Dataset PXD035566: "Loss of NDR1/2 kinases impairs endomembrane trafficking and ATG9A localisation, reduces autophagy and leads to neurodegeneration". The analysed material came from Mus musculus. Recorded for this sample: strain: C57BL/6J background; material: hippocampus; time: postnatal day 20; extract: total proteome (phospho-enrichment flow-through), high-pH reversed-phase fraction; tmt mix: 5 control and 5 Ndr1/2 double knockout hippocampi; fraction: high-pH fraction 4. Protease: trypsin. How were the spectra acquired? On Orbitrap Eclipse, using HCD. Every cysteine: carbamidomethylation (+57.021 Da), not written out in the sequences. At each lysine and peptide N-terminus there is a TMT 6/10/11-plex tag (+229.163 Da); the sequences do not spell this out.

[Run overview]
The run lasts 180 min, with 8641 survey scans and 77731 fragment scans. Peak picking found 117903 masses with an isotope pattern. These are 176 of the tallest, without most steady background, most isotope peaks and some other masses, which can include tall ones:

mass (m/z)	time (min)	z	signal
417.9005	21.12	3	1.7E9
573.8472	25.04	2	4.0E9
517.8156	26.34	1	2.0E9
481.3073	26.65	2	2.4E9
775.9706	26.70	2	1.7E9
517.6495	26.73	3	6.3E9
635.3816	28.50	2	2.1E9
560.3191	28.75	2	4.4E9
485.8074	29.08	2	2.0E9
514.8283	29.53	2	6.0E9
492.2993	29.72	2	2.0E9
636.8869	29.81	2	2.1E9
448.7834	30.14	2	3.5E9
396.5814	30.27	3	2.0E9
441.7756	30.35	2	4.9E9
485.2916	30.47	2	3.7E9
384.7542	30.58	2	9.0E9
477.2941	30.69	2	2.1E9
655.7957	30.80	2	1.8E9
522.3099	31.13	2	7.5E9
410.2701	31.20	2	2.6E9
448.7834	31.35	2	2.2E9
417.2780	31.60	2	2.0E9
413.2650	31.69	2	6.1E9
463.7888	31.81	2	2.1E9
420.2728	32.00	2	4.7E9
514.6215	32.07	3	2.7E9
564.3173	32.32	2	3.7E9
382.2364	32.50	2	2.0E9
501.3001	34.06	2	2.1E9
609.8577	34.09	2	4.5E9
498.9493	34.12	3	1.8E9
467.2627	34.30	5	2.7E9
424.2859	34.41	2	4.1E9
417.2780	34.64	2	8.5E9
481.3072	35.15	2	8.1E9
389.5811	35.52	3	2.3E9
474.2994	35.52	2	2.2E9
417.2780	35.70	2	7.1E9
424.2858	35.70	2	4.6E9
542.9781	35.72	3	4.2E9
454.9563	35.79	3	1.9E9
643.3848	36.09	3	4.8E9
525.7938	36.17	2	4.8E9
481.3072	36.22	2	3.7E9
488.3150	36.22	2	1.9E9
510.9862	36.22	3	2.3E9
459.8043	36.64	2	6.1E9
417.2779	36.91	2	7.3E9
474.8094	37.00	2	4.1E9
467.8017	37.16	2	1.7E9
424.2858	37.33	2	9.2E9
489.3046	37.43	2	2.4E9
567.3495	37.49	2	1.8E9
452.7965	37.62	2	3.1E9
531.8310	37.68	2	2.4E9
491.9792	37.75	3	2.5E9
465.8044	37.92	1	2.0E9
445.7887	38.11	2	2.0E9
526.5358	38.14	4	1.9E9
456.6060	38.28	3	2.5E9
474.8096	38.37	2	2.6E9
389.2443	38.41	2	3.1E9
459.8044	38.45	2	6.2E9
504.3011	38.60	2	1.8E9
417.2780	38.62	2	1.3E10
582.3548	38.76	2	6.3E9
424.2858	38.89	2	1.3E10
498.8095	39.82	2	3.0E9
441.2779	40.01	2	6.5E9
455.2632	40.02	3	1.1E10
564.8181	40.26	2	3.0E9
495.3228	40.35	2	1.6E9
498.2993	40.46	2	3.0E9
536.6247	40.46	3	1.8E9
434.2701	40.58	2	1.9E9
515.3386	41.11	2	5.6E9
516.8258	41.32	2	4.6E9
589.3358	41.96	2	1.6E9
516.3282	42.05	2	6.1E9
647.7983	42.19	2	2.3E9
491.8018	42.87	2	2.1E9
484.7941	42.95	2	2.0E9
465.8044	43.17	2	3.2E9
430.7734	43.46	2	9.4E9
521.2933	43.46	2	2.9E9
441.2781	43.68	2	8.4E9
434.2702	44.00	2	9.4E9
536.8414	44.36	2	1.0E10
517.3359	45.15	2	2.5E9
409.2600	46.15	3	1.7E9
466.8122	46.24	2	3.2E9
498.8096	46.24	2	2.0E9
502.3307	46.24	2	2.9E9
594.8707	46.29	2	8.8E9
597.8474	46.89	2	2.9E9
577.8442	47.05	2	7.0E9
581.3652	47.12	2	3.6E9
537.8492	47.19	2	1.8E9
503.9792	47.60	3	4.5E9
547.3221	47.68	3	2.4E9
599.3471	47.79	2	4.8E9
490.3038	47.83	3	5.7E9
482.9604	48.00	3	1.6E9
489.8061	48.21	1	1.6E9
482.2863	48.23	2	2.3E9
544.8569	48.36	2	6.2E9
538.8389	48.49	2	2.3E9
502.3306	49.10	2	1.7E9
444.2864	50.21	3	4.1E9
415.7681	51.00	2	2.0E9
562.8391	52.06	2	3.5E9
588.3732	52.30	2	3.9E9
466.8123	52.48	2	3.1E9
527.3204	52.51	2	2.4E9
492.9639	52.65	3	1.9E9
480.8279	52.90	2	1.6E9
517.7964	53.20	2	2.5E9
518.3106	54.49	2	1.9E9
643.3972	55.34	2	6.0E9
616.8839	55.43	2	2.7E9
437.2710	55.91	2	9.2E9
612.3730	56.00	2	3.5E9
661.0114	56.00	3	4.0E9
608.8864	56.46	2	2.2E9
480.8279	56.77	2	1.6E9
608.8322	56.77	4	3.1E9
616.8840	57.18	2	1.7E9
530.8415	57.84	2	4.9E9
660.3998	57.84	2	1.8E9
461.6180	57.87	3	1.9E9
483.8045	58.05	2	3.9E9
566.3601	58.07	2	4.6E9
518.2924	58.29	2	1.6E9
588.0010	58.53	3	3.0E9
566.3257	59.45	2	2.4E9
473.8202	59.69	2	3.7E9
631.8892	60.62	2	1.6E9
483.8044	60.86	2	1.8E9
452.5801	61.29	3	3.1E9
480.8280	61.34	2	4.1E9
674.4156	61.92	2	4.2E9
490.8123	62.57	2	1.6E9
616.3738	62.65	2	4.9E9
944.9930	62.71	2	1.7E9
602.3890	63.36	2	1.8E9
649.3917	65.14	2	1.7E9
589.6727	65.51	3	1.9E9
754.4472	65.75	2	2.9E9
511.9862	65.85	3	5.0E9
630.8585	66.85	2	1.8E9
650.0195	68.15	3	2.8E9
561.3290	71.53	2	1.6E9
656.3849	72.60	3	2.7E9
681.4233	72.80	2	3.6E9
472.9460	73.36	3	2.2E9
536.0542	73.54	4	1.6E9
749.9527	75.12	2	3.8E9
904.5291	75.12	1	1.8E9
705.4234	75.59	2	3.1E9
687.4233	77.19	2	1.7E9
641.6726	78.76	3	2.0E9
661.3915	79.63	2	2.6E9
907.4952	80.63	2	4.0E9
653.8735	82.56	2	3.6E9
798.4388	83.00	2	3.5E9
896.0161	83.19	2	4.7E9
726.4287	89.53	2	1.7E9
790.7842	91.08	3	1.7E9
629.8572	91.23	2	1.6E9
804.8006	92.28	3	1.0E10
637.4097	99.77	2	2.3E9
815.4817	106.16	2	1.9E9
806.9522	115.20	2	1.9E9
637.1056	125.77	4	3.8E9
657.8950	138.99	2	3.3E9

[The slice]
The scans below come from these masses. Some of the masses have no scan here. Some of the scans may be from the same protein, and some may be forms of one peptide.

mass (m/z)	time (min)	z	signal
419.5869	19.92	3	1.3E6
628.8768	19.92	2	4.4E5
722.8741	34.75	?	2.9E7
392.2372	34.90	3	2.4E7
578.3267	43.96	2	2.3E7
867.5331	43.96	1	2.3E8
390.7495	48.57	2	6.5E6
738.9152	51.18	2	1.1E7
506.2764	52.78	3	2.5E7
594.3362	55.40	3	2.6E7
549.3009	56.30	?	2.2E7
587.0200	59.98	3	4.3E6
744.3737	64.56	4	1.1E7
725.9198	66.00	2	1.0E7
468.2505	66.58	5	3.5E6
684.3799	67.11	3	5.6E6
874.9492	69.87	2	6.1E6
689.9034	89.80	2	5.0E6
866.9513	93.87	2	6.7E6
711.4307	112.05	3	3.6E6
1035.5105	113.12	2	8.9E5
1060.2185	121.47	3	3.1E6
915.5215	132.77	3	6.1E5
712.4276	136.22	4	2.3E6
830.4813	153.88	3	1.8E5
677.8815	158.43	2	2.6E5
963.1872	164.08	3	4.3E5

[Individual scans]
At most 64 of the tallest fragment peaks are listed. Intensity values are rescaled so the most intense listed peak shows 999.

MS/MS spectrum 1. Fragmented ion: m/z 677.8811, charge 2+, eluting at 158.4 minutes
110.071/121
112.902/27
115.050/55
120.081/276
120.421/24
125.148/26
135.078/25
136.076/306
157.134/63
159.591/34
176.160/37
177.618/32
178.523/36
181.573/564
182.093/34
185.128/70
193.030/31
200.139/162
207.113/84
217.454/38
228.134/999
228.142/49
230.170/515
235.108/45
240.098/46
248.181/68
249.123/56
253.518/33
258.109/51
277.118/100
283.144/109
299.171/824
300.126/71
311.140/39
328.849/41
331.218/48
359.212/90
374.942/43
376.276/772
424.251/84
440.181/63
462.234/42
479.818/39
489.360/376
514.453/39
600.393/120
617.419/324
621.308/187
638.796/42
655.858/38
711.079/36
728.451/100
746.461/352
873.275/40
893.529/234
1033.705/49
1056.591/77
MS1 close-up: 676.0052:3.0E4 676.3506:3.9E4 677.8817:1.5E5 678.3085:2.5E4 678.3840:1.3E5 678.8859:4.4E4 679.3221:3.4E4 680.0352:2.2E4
Annotation: none
Best match: unassigned

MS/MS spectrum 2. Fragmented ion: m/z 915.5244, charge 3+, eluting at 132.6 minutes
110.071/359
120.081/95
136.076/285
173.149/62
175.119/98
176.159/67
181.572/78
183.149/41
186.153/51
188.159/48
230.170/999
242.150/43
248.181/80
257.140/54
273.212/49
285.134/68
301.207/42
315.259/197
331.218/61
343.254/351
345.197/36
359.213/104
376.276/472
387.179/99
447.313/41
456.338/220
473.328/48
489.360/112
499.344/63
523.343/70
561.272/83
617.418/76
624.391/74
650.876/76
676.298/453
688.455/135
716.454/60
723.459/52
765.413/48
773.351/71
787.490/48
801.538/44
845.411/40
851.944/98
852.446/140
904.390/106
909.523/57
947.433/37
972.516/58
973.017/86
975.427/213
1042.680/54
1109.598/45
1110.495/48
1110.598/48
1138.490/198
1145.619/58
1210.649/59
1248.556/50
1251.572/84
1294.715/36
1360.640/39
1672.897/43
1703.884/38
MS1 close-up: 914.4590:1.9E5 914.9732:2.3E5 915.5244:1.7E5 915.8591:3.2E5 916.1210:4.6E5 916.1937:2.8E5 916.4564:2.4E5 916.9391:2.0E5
Annotation:
376.276 y1 +K
489.360 y2 +I
617.418 y3 +Q
688.455 y4 +A
801.538 y5 +L
1042.680 y7 +LQ
343.254 b1 +L
456.338 b2 +L
716.454 b4 +PY
787.490 b5 +A
650.876 b9++
851.944 b13++
972.516 b15++ +LQ
315.259 a1
909.523 prec-H2O+++
136.076 imm. Y
230.170 intact tag
852.446 b13++ isotope
973.017 b15++ isotope
Best match: LLPYAERLDAESDLQLAQIK [confident, 99%]
From: Proteasome activator complex subunit 4 (Psme4, Q5SSW2)
Probably mixed in: ESDDPMAYIHFTAEGEVTFK, charge 3, m/z 915.79; its peaks: y2 523.343, b3 561.272, y3 624.391, b4 676.298, y4 723.459, b5 773.351, b6 904.390, b7 975.427, y8 1109.598, b8 1138.490, y9 1210.649, b9 1251.572

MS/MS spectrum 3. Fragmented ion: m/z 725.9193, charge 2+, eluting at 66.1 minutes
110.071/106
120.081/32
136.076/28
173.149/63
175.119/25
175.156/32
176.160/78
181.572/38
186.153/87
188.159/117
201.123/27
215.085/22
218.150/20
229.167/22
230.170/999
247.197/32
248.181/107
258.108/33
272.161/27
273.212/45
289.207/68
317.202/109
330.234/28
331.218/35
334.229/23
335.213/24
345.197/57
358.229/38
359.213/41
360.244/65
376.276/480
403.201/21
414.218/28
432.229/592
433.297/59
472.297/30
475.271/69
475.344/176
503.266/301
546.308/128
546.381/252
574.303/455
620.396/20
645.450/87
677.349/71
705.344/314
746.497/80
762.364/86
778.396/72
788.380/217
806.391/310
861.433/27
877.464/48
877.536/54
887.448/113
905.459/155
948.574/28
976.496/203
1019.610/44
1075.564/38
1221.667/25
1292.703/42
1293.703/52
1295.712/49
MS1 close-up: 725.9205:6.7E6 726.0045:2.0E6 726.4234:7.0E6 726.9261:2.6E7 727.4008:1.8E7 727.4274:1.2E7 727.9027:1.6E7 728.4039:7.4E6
Annotation:
376.276 y1 +K
475.344 y2 +V
546.381 y3 +A
645.450 y4 +V
746.497 y5 +T
877.536 y6 +M
948.574 y7 +A
1019.610 y8 +A
317.202 b1 +S
432.229 b2 +D
503.266 b3 +A
574.303 b4 +A
705.344 b5 +M
806.391 b6 +T
905.459 b7 +V
976.496 b8 +A
1075.564 b9 +V
414.218 b2-H2O
788.380 b6-H2O
887.448 b7-H2O
289.207 a1
475.271 a3
546.308 a4
677.349 a5
778.396 a6
877.464 a7
201.123 internal-TV
258.108 internal-DAA
272.161 internal-TVA
403.201 internal-AMTV
230.170 intact tag
Best match: SDAAMTVAVK [confident, 99%]
From: Mast/stem cell growth factor receptor Kit (Kit, P05532)

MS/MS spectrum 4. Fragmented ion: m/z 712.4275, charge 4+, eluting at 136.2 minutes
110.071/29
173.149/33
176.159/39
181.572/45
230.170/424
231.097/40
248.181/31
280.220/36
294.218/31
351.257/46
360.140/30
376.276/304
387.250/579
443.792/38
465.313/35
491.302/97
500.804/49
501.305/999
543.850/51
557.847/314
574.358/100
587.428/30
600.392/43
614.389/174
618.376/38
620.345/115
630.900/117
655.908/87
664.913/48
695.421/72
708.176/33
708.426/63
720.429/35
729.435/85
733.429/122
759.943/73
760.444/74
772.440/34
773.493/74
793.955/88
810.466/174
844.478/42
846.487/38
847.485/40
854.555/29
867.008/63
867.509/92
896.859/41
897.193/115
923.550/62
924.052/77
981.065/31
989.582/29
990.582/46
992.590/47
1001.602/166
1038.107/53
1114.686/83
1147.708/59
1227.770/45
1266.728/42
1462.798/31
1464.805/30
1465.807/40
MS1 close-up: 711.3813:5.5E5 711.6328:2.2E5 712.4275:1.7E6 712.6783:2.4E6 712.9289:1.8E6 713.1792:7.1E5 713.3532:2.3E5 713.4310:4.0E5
Annotation:
376.276 y1 +K
491.302 y2 +D
620.345 y3 +E
733.429 y4 +L
1147.708 y6 +GK
574.358 y6++
630.900 y7++ +I
695.421 y8++ +E
759.943 y9++ +E
810.466 y10++ +T
867.008 y11++ +L
923.550 y12++ +L
981.065 y13++ +D
587.428 b1 +K
294.218 b1++
773.493 b3 +AD
387.250 b3++
443.792 b4++ +I
1001.602 b5 +D
501.305 b5++
1114.686 b6 +L
557.847 b6++
1227.770 b7 +L
614.389 b7++
664.913 b8++ +T
729.435 b9++ +E
793.955 b10++ +E
655.908 b8-H2O++
720.429 b9-H2O++
708.176 prec-NH3++++
231.097 internal-TE
360.140 internal-TEE
600.392 internal-KLE
230.170 intact tag
708.426 prec-NH3++++ isotope
760.444 y9++ isotope
867.509 y11++ isotope
924.052 y12++ isotope
Best match: KADIDLLTEEIGKLEDK [confident, 99%]
From: Sorting nexin-7 (Snx7, Q9CY18)

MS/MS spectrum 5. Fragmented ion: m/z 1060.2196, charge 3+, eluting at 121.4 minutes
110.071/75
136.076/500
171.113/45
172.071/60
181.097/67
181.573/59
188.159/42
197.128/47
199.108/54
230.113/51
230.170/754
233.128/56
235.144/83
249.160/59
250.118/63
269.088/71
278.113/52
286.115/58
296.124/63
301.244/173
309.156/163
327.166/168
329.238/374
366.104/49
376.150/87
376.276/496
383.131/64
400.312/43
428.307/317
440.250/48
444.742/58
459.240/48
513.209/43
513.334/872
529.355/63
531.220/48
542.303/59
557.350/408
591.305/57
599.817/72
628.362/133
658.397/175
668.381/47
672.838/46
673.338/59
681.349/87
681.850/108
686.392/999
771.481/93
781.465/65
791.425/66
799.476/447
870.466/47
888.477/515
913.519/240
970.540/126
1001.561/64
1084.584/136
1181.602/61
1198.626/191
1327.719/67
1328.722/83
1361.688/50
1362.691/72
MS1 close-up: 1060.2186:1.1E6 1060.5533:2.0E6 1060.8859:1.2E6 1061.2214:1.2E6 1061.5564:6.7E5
Annotation:
376.276 y1 +K
513.334 y2 +H
628.362 y3 +D
791.425 y4 +Y
888.477 y5 +P
444.742 y5++
1001.561 y6 +L
1327.719 y9 +PTQ
329.238 b1 +V
428.307 b2 +V
557.350 b3 +E
686.392 b4 +E
799.476 b5 +I
913.519 b6 +N
970.540 b7 +G
1084.584 b8 +N
1198.626 b9 +N
1361.688 b10 +Y
870.466 y5-H2O
668.381 b4-H2O
781.465 b5-H2O
1181.602 b9-NH3
301.244 a1
400.312 a2
529.355 a3
658.397 a4
771.481 a5
171.113 internal-PT-CO
172.071 internal-NG
181.097 internal-PT-H2O
199.108 internal-PT
230.113 internal-TQ
250.118 internal-NY-CO
278.113 internal-NY
286.115 internal-NGN
309.156 internal-PTQ-H2O
327.166 internal-PTQ
376.150 internal-PYD
440.250 internal-PTQL
513.209 internal-PYDH
110.071 imm. H
136.076 imm. Y
230.170 intact tag
1328.722 y9 isotope
1362.691 b10 isotope
Best match: VVEEINGNNYVYIDPTQLPYDHK [confident, 99%]
From: Mast/stem cell growth factor receptor Kit (Kit, P05532)

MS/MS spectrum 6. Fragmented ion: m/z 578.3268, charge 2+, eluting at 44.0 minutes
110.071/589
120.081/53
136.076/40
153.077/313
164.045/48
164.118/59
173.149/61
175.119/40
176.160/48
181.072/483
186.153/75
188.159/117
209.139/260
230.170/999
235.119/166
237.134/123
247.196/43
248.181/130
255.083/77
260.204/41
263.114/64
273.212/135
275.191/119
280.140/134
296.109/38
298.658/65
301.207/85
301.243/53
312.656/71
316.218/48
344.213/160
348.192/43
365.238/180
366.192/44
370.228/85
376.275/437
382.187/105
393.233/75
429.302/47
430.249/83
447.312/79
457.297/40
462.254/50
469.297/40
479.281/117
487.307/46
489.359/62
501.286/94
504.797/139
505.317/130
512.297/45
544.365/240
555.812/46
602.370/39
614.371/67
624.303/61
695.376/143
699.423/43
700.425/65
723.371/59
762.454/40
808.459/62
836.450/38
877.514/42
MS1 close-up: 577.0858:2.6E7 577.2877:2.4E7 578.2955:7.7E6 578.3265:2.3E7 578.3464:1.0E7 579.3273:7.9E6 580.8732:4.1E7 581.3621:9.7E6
Annotation: none
Best match: no reliable match

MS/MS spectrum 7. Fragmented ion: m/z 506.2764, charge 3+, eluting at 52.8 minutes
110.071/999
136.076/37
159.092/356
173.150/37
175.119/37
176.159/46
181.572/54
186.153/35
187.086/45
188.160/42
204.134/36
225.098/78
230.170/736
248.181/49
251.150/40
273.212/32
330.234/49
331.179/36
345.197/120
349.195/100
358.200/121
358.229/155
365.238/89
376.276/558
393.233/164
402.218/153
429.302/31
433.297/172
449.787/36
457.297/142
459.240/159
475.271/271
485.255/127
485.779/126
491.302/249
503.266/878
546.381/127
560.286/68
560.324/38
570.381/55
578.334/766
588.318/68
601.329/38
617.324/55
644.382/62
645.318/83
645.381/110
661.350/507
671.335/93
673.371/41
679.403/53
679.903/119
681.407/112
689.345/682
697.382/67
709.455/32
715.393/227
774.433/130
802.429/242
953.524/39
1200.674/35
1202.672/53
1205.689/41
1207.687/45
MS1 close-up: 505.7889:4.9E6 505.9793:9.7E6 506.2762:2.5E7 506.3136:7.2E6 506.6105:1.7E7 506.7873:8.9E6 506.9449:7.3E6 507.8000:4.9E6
Annotation:
376.276 y1 +K
491.302 y2 +D
578.334 y3 +S
715.393 y4 +H
358.200 y4++
345.197 b1 +D
402.218 b2 +G
503.266 b3 +T
689.345 b4 +W
802.429 b5 +L
560.324 y3-H2O
697.382 y4-H2O
349.195 y4-H2O++
485.255 b3-H2O
671.335 b4-H2O
475.271 a3
661.350 a4
774.433 a5
225.098 internal-HS
251.150 internal-LH
110.071 imm. H
159.092 imm. W
230.170 intact tag
Best match: DGTWLHSDK [confident, 99%]
From: Mast/stem cell growth factor receptor Kit (Kit, P05532)

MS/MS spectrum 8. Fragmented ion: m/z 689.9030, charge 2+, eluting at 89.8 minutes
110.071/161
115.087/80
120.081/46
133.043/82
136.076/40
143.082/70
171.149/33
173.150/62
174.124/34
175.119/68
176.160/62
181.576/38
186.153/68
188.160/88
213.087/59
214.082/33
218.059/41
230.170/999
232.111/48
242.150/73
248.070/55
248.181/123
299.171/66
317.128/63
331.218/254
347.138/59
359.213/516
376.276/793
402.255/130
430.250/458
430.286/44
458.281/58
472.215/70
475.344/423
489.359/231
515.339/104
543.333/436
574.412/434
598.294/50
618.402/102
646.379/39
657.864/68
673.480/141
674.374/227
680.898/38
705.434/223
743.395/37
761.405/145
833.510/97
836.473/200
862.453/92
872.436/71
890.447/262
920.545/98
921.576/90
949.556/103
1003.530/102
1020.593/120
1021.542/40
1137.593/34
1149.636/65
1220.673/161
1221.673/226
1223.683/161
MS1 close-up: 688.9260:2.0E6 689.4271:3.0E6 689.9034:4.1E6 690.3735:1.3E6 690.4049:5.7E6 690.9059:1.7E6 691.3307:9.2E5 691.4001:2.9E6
Annotation:
376.276 y1 +K
489.359 y2 +L
618.402 y3 +E
705.434 y4 +S
836.473 y5 +M
949.556 y6 +L
1020.593 y7 +A
359.213 b1 +E
430.250 b2 +A
543.333 b3 +L
674.374 b4 +M
761.405 b5 +S
890.447 b6 +E
1003.530 b7 +L
743.395 b5-H2O
872.436 b6-H2O
331.218 a1
402.255 a2
515.339 a3
646.379 a4
862.453 a6
680.898 prec-H2O++
230.170 intact tag
Best match: EALMSELK [confident, 99%]
From: Mast/stem cell growth factor receptor Kit (Kit, P05532) (or a close relative)

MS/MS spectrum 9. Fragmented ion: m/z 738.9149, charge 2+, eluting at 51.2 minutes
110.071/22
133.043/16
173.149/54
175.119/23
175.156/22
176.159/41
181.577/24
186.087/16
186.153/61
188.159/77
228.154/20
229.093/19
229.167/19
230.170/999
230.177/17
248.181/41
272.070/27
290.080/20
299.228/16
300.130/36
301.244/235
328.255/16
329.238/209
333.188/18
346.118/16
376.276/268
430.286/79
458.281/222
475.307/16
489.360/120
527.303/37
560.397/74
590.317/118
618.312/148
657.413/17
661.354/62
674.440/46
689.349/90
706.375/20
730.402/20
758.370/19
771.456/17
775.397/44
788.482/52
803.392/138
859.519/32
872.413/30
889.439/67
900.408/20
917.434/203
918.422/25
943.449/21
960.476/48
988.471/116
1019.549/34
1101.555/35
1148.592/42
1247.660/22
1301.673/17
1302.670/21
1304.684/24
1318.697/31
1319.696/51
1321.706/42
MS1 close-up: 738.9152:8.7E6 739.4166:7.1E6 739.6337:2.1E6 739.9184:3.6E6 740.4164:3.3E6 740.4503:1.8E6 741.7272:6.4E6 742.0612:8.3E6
Annotation:
376.276 y1 +K
489.360 y2 +L
560.397 y3 +A
674.440 y4 +N
788.482 y5 +N
859.519 y6 +A
1019.549 y7 +C
1148.592 y8 +E
329.238 b1 +V
458.281 b2 +E
618.312 b3 +C
689.349 b4 +A
803.392 b5 +N
917.434 b6 +N
988.471 b7 +A
1101.555 b8 +L
657.413 y4-NH3
771.456 y5-NH3
900.408 b6-NH3
301.244 a1
430.286 a2
590.317 a3
661.354 a4
775.397 a5
889.439 a6
960.476 a7
730.402 prec-NH3++
186.087 internal-AN
229.093 internal-NN
272.070 internal-EC-H2O
290.080 internal-EC
300.130 internal-ANN
346.118 internal-CAN
133.043 imm. C(cam)
230.170 intact tag
Best match: VECANNALK [confident, 99%]
From: Sorting nexin-7 (Snx7, Q9CY18)

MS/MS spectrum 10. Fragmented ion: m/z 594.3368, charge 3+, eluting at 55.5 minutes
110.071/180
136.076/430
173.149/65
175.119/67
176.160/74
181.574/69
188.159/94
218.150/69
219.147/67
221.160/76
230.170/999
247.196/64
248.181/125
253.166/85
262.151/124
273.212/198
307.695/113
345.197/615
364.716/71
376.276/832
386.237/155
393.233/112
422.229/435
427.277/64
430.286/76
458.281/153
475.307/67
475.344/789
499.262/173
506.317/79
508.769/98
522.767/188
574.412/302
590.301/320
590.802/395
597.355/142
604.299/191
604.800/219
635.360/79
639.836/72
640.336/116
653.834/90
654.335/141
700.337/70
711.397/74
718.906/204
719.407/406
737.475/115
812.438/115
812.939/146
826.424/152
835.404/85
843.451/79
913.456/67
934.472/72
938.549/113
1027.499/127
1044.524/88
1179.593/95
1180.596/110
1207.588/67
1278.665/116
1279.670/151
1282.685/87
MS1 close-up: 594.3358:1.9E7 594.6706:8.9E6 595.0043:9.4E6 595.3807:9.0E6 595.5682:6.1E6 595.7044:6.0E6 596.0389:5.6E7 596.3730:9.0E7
Annotation:
376.276 y1 +K
475.344 y2 +V
574.412 y3 +V
737.475 y4 +Y
938.549 y6 +SN
718.906 y10++
345.197 b1 +D
458.281 b2 +I
307.695 b3++ +R
364.716 b4++ +N
843.451 b5 +D
422.229 b5++
1044.524 b7 +SN
522.767 b7++
1207.588 b8 +Y
604.299 b8++
653.834 b9++ +V
597.355 b3-NH3
711.397 b4-NH3
826.424 b5-NH3
913.456 b6-NH3
1027.499 b7-NH3
430.286 a2
1179.593 a8
499.262 internal-IRND
136.076 imm. Y
230.170 intact tag
604.800 b8++ isotope
654.335 b9++ isotope
1180.596 a8 isotope
Best match: DIRNDSNYVVK [confident, 99%]
From: Mast/stem cell growth factor receptor Kit (Kit, P05532)

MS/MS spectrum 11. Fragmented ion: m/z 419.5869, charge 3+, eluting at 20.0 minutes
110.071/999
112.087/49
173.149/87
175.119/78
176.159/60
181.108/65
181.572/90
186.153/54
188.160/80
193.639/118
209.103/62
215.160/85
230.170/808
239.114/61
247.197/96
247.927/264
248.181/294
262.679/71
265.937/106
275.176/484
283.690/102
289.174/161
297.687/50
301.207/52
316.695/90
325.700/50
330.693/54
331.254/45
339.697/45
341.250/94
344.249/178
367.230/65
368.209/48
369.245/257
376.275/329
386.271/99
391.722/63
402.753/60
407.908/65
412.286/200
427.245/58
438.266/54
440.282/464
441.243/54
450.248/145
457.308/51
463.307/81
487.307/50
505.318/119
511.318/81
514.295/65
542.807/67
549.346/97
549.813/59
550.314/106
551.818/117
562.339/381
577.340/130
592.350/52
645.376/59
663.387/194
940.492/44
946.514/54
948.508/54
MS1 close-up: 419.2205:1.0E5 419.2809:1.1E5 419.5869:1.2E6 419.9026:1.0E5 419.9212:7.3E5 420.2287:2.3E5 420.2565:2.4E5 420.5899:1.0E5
Annotation:
376.275 y1 +K
505.318 y2 +E
562.339 y3 +G
663.387 y4 +T
386.271 b1 +R
193.639 b1++
457.308 b2 +A
297.687 b3++ +H
441.243 b6++ +TGE
487.307 y2-H2O
645.376 y4-H2O
391.722 y5-H2O++
440.282 b2-NH3
577.340 b3-NH3
289.174 b3-NH3++
339.697 b4-NH3++
368.209 b5-NH3++
110.071 imm. H
112.087 imm. R-NH3
230.170 intact tag
Best match: RAHTGEK [confident, 99%]
From: RB-associated KRAB zinc finger protein (Rbak, Q8BQC8) (or a close relative)

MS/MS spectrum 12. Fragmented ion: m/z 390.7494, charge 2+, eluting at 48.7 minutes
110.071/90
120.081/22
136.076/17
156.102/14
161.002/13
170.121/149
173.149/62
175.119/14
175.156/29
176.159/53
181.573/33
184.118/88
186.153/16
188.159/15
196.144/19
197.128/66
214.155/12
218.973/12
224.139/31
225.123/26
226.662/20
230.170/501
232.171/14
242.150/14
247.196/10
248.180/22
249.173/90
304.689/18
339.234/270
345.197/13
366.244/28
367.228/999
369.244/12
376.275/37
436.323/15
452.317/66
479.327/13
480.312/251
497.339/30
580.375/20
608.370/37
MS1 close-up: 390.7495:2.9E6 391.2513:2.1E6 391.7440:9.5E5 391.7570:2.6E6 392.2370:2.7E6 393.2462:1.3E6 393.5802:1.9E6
Annotation: none
Best match: unassigned

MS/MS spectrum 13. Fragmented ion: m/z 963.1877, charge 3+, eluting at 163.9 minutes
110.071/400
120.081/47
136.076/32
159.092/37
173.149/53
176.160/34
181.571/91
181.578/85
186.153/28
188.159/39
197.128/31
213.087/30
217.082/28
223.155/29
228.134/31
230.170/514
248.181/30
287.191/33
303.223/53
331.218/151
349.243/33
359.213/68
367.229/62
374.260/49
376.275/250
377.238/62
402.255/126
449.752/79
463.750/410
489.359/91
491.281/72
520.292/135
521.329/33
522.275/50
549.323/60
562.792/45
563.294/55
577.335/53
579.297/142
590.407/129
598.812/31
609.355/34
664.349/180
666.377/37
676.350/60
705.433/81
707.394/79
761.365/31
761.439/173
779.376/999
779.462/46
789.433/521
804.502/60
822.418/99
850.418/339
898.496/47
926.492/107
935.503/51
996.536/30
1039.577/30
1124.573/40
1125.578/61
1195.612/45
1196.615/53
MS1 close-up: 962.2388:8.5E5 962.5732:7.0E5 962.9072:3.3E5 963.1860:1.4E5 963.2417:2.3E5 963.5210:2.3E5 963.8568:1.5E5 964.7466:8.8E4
Annotation:
376.275 y1 +K
489.359 y2 +L
590.407 y3 +T
705.433 y4 +D
804.502 y5 +V
359.213 b1 +E
522.275 b2 +Y
579.297 b3 +G
676.350 b4 +P
789.433 b5 +I
926.492 b6 +H
463.750 b6++
1039.577 b7 +I
520.292 b7++
287.191 y3-NH3++
331.218 a1
761.439 a5
898.496 a6
110.071 imm. H
136.076 imm. Y
159.092 imm. W
230.170 intact tag
Best match: EYGPIHILWSASEEELVDTLK [confident, 99%]
From: Sorting nexin-7 (Snx7, Q9CY18)

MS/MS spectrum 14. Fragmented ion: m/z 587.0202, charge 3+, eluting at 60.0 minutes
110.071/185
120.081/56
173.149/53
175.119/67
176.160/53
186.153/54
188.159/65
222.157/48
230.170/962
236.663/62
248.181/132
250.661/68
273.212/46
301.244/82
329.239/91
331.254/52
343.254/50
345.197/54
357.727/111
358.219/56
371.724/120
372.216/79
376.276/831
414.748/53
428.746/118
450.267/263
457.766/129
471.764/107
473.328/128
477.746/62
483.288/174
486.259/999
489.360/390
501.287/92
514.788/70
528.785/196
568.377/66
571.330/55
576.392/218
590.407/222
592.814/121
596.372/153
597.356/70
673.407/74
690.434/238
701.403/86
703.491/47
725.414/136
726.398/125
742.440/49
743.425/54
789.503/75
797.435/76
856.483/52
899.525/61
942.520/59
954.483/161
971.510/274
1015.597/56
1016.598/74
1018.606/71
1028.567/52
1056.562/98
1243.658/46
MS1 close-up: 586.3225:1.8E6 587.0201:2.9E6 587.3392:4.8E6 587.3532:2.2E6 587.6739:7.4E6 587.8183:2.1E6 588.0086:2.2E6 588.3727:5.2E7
Annotation:
376.276 y1 +K
489.360 y2 +L
590.407 y3 +T
703.491 y4 +L
329.239 b1 +V
743.425 b4 +REE
372.216 b4++
942.520 b6 +AQ
471.764 b6++
1056.562 b7 +N
528.785 b7++
596.372 b3-H2O
597.356 b3-NH3
725.414 b4-H2O
726.398 b4-NH3
797.435 b5-NH3
301.244 a1
1028.567 a7
230.170 intact tag
Best match: VREEAQNLTLK [confident, 99%]
From: Isoform 2 of CLIP-associating protein 2 (Clasp2, Q8BRT1-5) (or a close relative)
Probably mixed in: RNLENDVNSLK, charge 3, m/z 587.34; its peaks: y3 576.392, y4 690.434, b4 742.440, y5 789.503, b5 856.483, b6 971.510

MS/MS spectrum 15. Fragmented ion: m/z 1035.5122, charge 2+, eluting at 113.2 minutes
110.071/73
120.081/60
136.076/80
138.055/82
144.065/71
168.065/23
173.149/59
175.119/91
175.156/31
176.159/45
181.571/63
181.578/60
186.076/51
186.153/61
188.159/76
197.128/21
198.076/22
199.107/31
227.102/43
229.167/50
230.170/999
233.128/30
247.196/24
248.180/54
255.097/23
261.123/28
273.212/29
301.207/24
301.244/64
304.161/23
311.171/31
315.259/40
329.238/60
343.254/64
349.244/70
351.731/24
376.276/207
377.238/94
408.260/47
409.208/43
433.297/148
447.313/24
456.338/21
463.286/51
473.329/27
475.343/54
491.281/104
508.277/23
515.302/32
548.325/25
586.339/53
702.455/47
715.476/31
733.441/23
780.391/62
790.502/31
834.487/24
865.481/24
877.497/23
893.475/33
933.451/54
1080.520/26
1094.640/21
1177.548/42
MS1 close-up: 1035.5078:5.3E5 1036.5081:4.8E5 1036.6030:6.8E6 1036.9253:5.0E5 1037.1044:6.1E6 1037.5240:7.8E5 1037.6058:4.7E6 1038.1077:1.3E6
Annotation:
175.119 y1 +R
304.161 y2 +E
1177.548 y9
329.238 b1 +V
780.391 b5
893.475 b6 +I
301.244 a1
865.481 a6
120.081 imm. F
136.076 imm. Y
230.170 intact tag
Best match: VFCSGIPYLNQEEER [probable, 90%]
From: Poly(A)-specific ribonuclease PARN (Parn, Q8VDG3)

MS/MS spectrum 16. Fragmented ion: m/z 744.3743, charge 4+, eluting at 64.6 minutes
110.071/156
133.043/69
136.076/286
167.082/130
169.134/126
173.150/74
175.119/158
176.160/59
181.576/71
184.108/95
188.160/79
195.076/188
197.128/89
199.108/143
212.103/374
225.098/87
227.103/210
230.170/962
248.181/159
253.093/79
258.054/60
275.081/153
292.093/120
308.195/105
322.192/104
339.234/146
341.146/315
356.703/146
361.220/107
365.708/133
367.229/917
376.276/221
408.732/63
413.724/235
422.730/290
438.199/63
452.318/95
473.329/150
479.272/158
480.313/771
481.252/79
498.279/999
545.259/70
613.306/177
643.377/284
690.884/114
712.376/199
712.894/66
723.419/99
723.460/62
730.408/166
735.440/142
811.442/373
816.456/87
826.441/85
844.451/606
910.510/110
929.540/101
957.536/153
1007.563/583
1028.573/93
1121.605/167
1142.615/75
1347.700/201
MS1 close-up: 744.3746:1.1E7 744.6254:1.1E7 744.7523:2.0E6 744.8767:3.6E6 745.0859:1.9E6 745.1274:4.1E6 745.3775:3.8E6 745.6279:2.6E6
Annotation:
175.119 y1 +R
361.220 y3 +SV
498.279 y4 +H
613.306 y5 +D
712.376 y6 +V
811.442 y7 +V
910.510 y8 +V
1007.563 y9 +P
1121.605 y10 +N
1347.700 y12 +PE
367.229 b1 +H
480.313 b2 +I
643.377 b3 +Y
322.192 b3++
730.408 b4 +S
365.708 b4++
844.451 b5 +N
422.730 b5++
957.536 b6 +L
479.272 b6++
1028.573 b7 +A
1142.615 b8 +N
481.252 y4-NH3
356.703 b4-H2O++
826.441 b5-H2O
413.724 b5-H2O++
339.234 a1
452.318 a2
816.456 a5
929.540 a6
169.134 internal-PV-CO
184.108 internal-NP-CO
197.128 internal-PV
199.108 internal-PE-CO
212.103 internal-NP
225.098 internal-HS
227.103 internal-PE
253.093 internal-DH
275.081 internal-NC
341.146 internal-NPE
438.199 internal-PNPE
110.071 imm. H
133.043 imm. C(cam)
136.076 imm. Y
230.170 intact tag
Best match: HIYSNLANCNPNPENPVVVDHSVR [confident, 99%]
From: Mast/stem cell growth factor receptor Kit (Kit, P05532)

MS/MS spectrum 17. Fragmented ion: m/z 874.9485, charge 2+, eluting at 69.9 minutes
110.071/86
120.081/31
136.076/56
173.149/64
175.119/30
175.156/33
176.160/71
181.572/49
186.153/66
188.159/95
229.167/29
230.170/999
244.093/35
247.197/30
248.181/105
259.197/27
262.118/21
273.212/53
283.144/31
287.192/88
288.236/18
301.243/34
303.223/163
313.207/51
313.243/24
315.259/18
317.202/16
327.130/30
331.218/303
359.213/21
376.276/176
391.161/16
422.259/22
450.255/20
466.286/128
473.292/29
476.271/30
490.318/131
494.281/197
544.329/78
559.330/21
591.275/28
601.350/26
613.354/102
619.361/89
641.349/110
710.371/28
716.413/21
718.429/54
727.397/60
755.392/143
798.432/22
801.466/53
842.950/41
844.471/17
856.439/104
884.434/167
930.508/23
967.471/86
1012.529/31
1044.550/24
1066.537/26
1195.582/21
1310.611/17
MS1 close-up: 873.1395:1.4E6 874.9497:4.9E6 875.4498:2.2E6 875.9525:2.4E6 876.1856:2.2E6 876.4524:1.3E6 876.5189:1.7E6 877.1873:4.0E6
Annotation:
376.276 y1 +K
490.318 y2 +N
619.361 y3 +E
718.429 y4 +V
331.218 b1 +T
494.281 b2 +Y
641.349 b3 +F
755.392 b4 +N
884.434 b5 +E
473.292 y2-NH3
601.350 y3-H2O
801.466 y5-CH4SO
930.508 y6-CH4SO
1044.550 y7-CH4SO
476.271 b2-H2O
967.471 b6-CH4SO
1066.537 b7-CH4SO
1195.582 b8-CH4SO
303.223 a1
466.286 a2
613.354 a3
727.397 a4
856.439 a5
842.950 prec-CH4SO++
244.093 internal-NE
262.118 internal-FN
391.161 internal-FNE
120.081 imm. F
136.076 imm. Y
230.170 intact tag
Best match: TYFNEM(+15.99)VENK [confident, 99%]
From: Mast/stem cell growth factor receptor Kit (Kit, P05532)

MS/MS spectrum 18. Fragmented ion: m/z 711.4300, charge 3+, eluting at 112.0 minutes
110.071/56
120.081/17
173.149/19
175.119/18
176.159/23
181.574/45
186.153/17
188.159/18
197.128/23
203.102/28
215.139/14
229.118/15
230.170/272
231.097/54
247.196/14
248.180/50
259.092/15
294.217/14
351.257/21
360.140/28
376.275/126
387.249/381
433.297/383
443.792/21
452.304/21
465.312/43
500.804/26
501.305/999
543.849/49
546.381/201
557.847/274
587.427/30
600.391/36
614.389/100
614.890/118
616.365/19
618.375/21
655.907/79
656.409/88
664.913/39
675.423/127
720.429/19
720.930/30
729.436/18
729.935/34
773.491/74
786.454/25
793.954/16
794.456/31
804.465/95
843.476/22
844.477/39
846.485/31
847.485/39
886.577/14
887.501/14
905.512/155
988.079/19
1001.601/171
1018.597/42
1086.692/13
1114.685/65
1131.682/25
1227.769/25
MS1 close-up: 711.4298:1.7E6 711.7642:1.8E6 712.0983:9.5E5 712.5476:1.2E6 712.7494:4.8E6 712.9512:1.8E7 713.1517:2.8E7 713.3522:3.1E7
Compared with scan 4, this peptide measures about 714.41 Da lighter. Recurring here: that scan's b6, b6++, b7, b7++, b8++, b9++, b10++ and y1. Moved by the same mass: that scan's y6 to 433.297 (y2 here).
Annotation:
376.275 y1 +K
433.297 y2 +G
546.381 y3 +I
675.423 y4 +E
804.465 y5 +E
905.512 y6 +T
1018.597 y7 +L
1131.682 y8 +L
587.427 b1 +K
294.217 b1++
773.491 b3 +AD
387.249 b3++
886.577 b4 +I
443.792 b4++
1001.601 b5 +D
501.305 b5++
1114.685 b6 +L
557.847 b6++
1227.769 b7 +L
614.389 b7++
664.913 b8++ +T
729.436 b9++ +E
793.954 b10++ +E
786.454 y5-H2O
887.501 y6-H2O
655.907 b8-H2O++
720.429 b9-H2O++
1086.692 a6
197.128 internal-LT-H2O
203.102 internal-TE-CO
215.139 internal-LT
229.118 internal-DI
231.097 internal-TE
259.092 internal-EE
360.140 internal-TEE
230.170 intact tag
614.890 b7++ isotope
656.409 b8-H2O++ isotope
720.930 b9-H2O++ isotope
Best match: KADIDLLTEEIGK [confident, 99%]
From: Sorting nexin-7 (Snx7, Q9CY18)

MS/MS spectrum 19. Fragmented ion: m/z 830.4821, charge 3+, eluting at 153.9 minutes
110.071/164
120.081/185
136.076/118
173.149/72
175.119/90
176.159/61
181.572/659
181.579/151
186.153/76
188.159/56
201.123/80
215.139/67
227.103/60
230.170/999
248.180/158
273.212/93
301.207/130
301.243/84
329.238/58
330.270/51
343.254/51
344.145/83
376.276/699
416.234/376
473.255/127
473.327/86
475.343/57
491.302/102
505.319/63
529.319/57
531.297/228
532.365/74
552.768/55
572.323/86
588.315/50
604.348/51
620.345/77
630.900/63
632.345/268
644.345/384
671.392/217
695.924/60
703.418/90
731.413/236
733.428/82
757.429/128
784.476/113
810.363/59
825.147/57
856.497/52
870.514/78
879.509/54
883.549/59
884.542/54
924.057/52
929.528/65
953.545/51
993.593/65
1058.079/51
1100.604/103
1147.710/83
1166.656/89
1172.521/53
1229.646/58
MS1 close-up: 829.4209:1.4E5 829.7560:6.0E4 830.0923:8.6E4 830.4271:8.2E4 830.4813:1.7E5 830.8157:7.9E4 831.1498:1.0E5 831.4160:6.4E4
Relative to scan 4, this peptide measures about 357.26 Da lighter. Shared peaks include scan 4's y1, y2, y3, y4, y6 and y7++. Moved by the same mass: scan 4's b3 to 416.234 (b2 here), b5 to 644.345 (b4 here), b6 to 757.429 (b5 here), b7 to 870.514 (b6 here).
Annotation:
376.276 y1 +K
491.302 y2 +D
620.345 y3 +E
733.428 y4 +L
1147.710 y6 +GK
630.900 y7++ +I
301.207 b1 +A
416.234 b2 +D
529.319 b3 +I
644.345 b4 +D
757.429 b5 +L
870.514 b6 +L
1100.604 b8 +TE
1229.646 b9 +E
953.545 b7-H2O
273.212 a1
344.145 internal-DID
230.170 intact tag
Best match: ADIDLLTEEIGKLEDK [confident, 99%]
From: Sorting nexin-7 (Snx7, Q9CY18)

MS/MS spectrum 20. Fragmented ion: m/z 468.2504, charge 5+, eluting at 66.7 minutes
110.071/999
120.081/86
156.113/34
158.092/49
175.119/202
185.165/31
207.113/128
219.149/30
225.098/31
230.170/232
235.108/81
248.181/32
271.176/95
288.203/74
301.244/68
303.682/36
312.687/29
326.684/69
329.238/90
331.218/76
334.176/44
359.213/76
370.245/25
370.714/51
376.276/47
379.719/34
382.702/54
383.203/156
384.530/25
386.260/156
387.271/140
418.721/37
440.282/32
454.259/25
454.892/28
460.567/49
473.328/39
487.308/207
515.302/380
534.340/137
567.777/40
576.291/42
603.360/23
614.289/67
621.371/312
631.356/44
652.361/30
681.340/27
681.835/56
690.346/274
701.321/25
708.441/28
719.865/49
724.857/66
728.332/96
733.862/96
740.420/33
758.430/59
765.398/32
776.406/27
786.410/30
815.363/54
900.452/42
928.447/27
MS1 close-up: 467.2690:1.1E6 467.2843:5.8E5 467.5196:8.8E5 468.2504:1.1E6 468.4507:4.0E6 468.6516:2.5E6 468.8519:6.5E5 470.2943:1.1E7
Annotation:
175.119 y1 +R
288.203 y2 +L
387.271 y3 +V
534.340 y4 +F
621.371 y5 +S
758.430 y6 +H
379.719 y6++
786.410 y14++
329.238 b1 +V
386.260 b2 +G
515.302 b3 +E
652.361 b4 +H
326.684 b4++
576.291 b9++
384.530 b9+++
690.346 b11++ +LD
460.567 b11+++
733.862 b12++ +S
158.092 y1-NH3
271.176 y2-NH3
370.245 y3-NH3
603.360 y5-H2O
740.420 y6-H2O
370.714 y6-H2O++
567.777 b9-NH3++
681.340 b11-H2O++
681.835 b11-NH3++
724.857 b12-H2O++
301.244 a1
487.308 a3
207.113 internal-SF-CO
225.098 internal-HS
235.108 internal-SF
334.176 internal-SFV
110.071 imm. H
120.081 imm. F
230.170 intact tag
Best match: VGEHNGGRDLDSLHSFVLR [confident, 99%]
From: Thioredoxin domain-containing protein 5 (Txndc5, Q91W90)

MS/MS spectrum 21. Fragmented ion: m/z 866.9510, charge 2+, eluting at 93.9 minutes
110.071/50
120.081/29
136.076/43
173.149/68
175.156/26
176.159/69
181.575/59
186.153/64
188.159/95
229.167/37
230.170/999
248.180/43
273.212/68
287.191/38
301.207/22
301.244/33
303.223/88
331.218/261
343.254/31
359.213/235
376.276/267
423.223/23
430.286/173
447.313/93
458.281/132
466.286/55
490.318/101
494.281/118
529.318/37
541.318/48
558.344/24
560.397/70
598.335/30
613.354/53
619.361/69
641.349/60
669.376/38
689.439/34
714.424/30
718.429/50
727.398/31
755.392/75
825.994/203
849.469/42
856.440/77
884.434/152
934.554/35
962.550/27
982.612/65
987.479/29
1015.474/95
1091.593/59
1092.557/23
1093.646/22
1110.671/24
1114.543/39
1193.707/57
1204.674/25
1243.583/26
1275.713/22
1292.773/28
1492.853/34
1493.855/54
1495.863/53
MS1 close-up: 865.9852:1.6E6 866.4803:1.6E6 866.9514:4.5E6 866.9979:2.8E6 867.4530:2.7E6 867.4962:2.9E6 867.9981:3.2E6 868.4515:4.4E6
Compared with scan 17, this peptide measures about 15.99 Da lighter. Recurring here: that scan's b2, b3, b4, b5, y1, y2, y3 and y4.
Annotation:
376.276 y1 +K
490.318 y2 +N
619.361 y3 +E
718.429 y4 +V
849.469 y5 +M
1092.557 y7 +NE
331.218 b1 +T
494.281 b2 +Y
641.349 b3 +F
755.392 b4 +N
884.434 b5 +E
1015.474 b6 +M
1114.543 b7 +V
1243.583 b8 +E
303.223 a1
466.286 a2
613.354 a3
727.398 a4
856.440 a5
987.479 a6
120.081 imm. F
136.076 imm. Y
230.170 intact tag
Best match: TYFNEMVENK [confident, 99%]
From: Mast/stem cell growth factor receptor Kit (Kit, P05532)

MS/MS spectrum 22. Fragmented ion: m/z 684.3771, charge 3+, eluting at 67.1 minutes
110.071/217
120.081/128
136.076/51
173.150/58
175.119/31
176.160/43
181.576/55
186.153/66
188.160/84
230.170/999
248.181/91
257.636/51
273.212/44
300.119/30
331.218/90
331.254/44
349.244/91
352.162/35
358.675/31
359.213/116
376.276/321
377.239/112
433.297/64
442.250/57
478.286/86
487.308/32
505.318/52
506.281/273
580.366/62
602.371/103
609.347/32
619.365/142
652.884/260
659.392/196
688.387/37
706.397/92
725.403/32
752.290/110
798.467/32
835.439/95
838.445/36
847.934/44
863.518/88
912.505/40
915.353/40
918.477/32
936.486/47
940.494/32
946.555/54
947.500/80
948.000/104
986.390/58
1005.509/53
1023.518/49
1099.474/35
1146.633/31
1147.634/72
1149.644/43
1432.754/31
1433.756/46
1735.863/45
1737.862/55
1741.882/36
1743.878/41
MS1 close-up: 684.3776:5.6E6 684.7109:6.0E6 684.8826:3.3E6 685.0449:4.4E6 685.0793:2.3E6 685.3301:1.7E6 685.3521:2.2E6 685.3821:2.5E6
Annotation:
376.276 y1 +K
505.318 y2 +E
602.371 y3 +P
659.392 y4 +G
1432.754 y11
377.239 b1 +F
506.281 b2 +E
619.365 b3 +I
706.397 b4 +S
835.439 b5 +E
936.486 b6 +T
1023.518 b7 +S
487.308 y2-H2O
798.467 y5-NH3
912.505 y6-NH3
688.387 b4-H2O
918.477 b6-H2O
1005.509 b7-H2O
349.244 a1
478.286 a2
120.081 imm. F
230.170 intact tag
1433.756 y11 isotope
Best match: FEISETSVNRGPEK [confident, 99%]
From: Ribosomal protein S6 kinase beta-1 (Rps6kb1, Q8BSK8)

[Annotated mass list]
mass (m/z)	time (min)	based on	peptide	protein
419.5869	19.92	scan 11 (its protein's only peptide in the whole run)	RAHTGEK	Rbak (or a close relative) (rests on one peptide)
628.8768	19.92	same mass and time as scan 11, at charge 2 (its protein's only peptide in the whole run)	RAHTGEK	Rbak (or a close relative) (rests on one peptide)
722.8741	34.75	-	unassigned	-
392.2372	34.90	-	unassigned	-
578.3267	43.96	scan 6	unassigned	-
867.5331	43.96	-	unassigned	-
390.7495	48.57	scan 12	unassigned	-
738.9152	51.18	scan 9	VECANNALK	Snx7
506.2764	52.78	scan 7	DGTWLHSDK	Kit
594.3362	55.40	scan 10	DIRNDSNYVVK	Kit
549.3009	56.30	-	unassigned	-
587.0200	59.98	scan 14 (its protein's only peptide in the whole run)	VREEAQNLTLK	Clasp2 (or a close relative) (rests on one peptide)
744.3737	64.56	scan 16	HIYSNLANCNPNPENPVVVDHSVR	Kit
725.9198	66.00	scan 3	SDAAMTVAVK	Kit
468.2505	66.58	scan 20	VGEHNGGRDLDSLHSFVLR	Txndc5
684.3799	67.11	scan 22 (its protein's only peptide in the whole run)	FEISETSVNRGPEK	Rps6kb1 (rests on one peptide)
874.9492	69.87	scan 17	TYFNEM(+15.99)VENK	Kit
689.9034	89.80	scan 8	EALMSELK	Kit (or a close relative)
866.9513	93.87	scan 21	TYFNEMVENK	Kit
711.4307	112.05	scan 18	KADIDLLTEEIGK	Snx7
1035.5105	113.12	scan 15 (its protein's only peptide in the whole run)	VFCSGIPYLNQEEER	Parn (rests on one peptide)
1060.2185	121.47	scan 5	VVEEINGNNYVYIDPTQLPYDHK	Kit
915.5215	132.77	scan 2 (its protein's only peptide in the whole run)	LLPYAERLDAESDLQLAQIK	Psme4 (rests on one peptide)
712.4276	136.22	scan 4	KADIDLLTEEIGKLEDK	Snx7
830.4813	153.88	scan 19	ADIDLLTEEIGKLEDK	Snx7
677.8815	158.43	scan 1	unassigned	-
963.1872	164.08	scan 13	EYGPIHILWSASEEELVDTLK	Snx7

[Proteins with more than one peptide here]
- Scans 3, 5, 7, 8, 10, 16, 17 and 21: 7 peptides of Mast/stem cell growth factor receptor Kit (Kit, P05532). These scans cover residues 70-79, 192-200, 562-584, 617-626, 638-645, 818-828 and 936-959 of its 979 residues. 1 of the peptides could also come from a close relative.
- Scans 4, 9, 13, 18 and 19: 5 peptides of Sorting nexin-7 (Snx7, Q9CY18). These scans cover residues 223-243 and 306-331 of its 387 residues.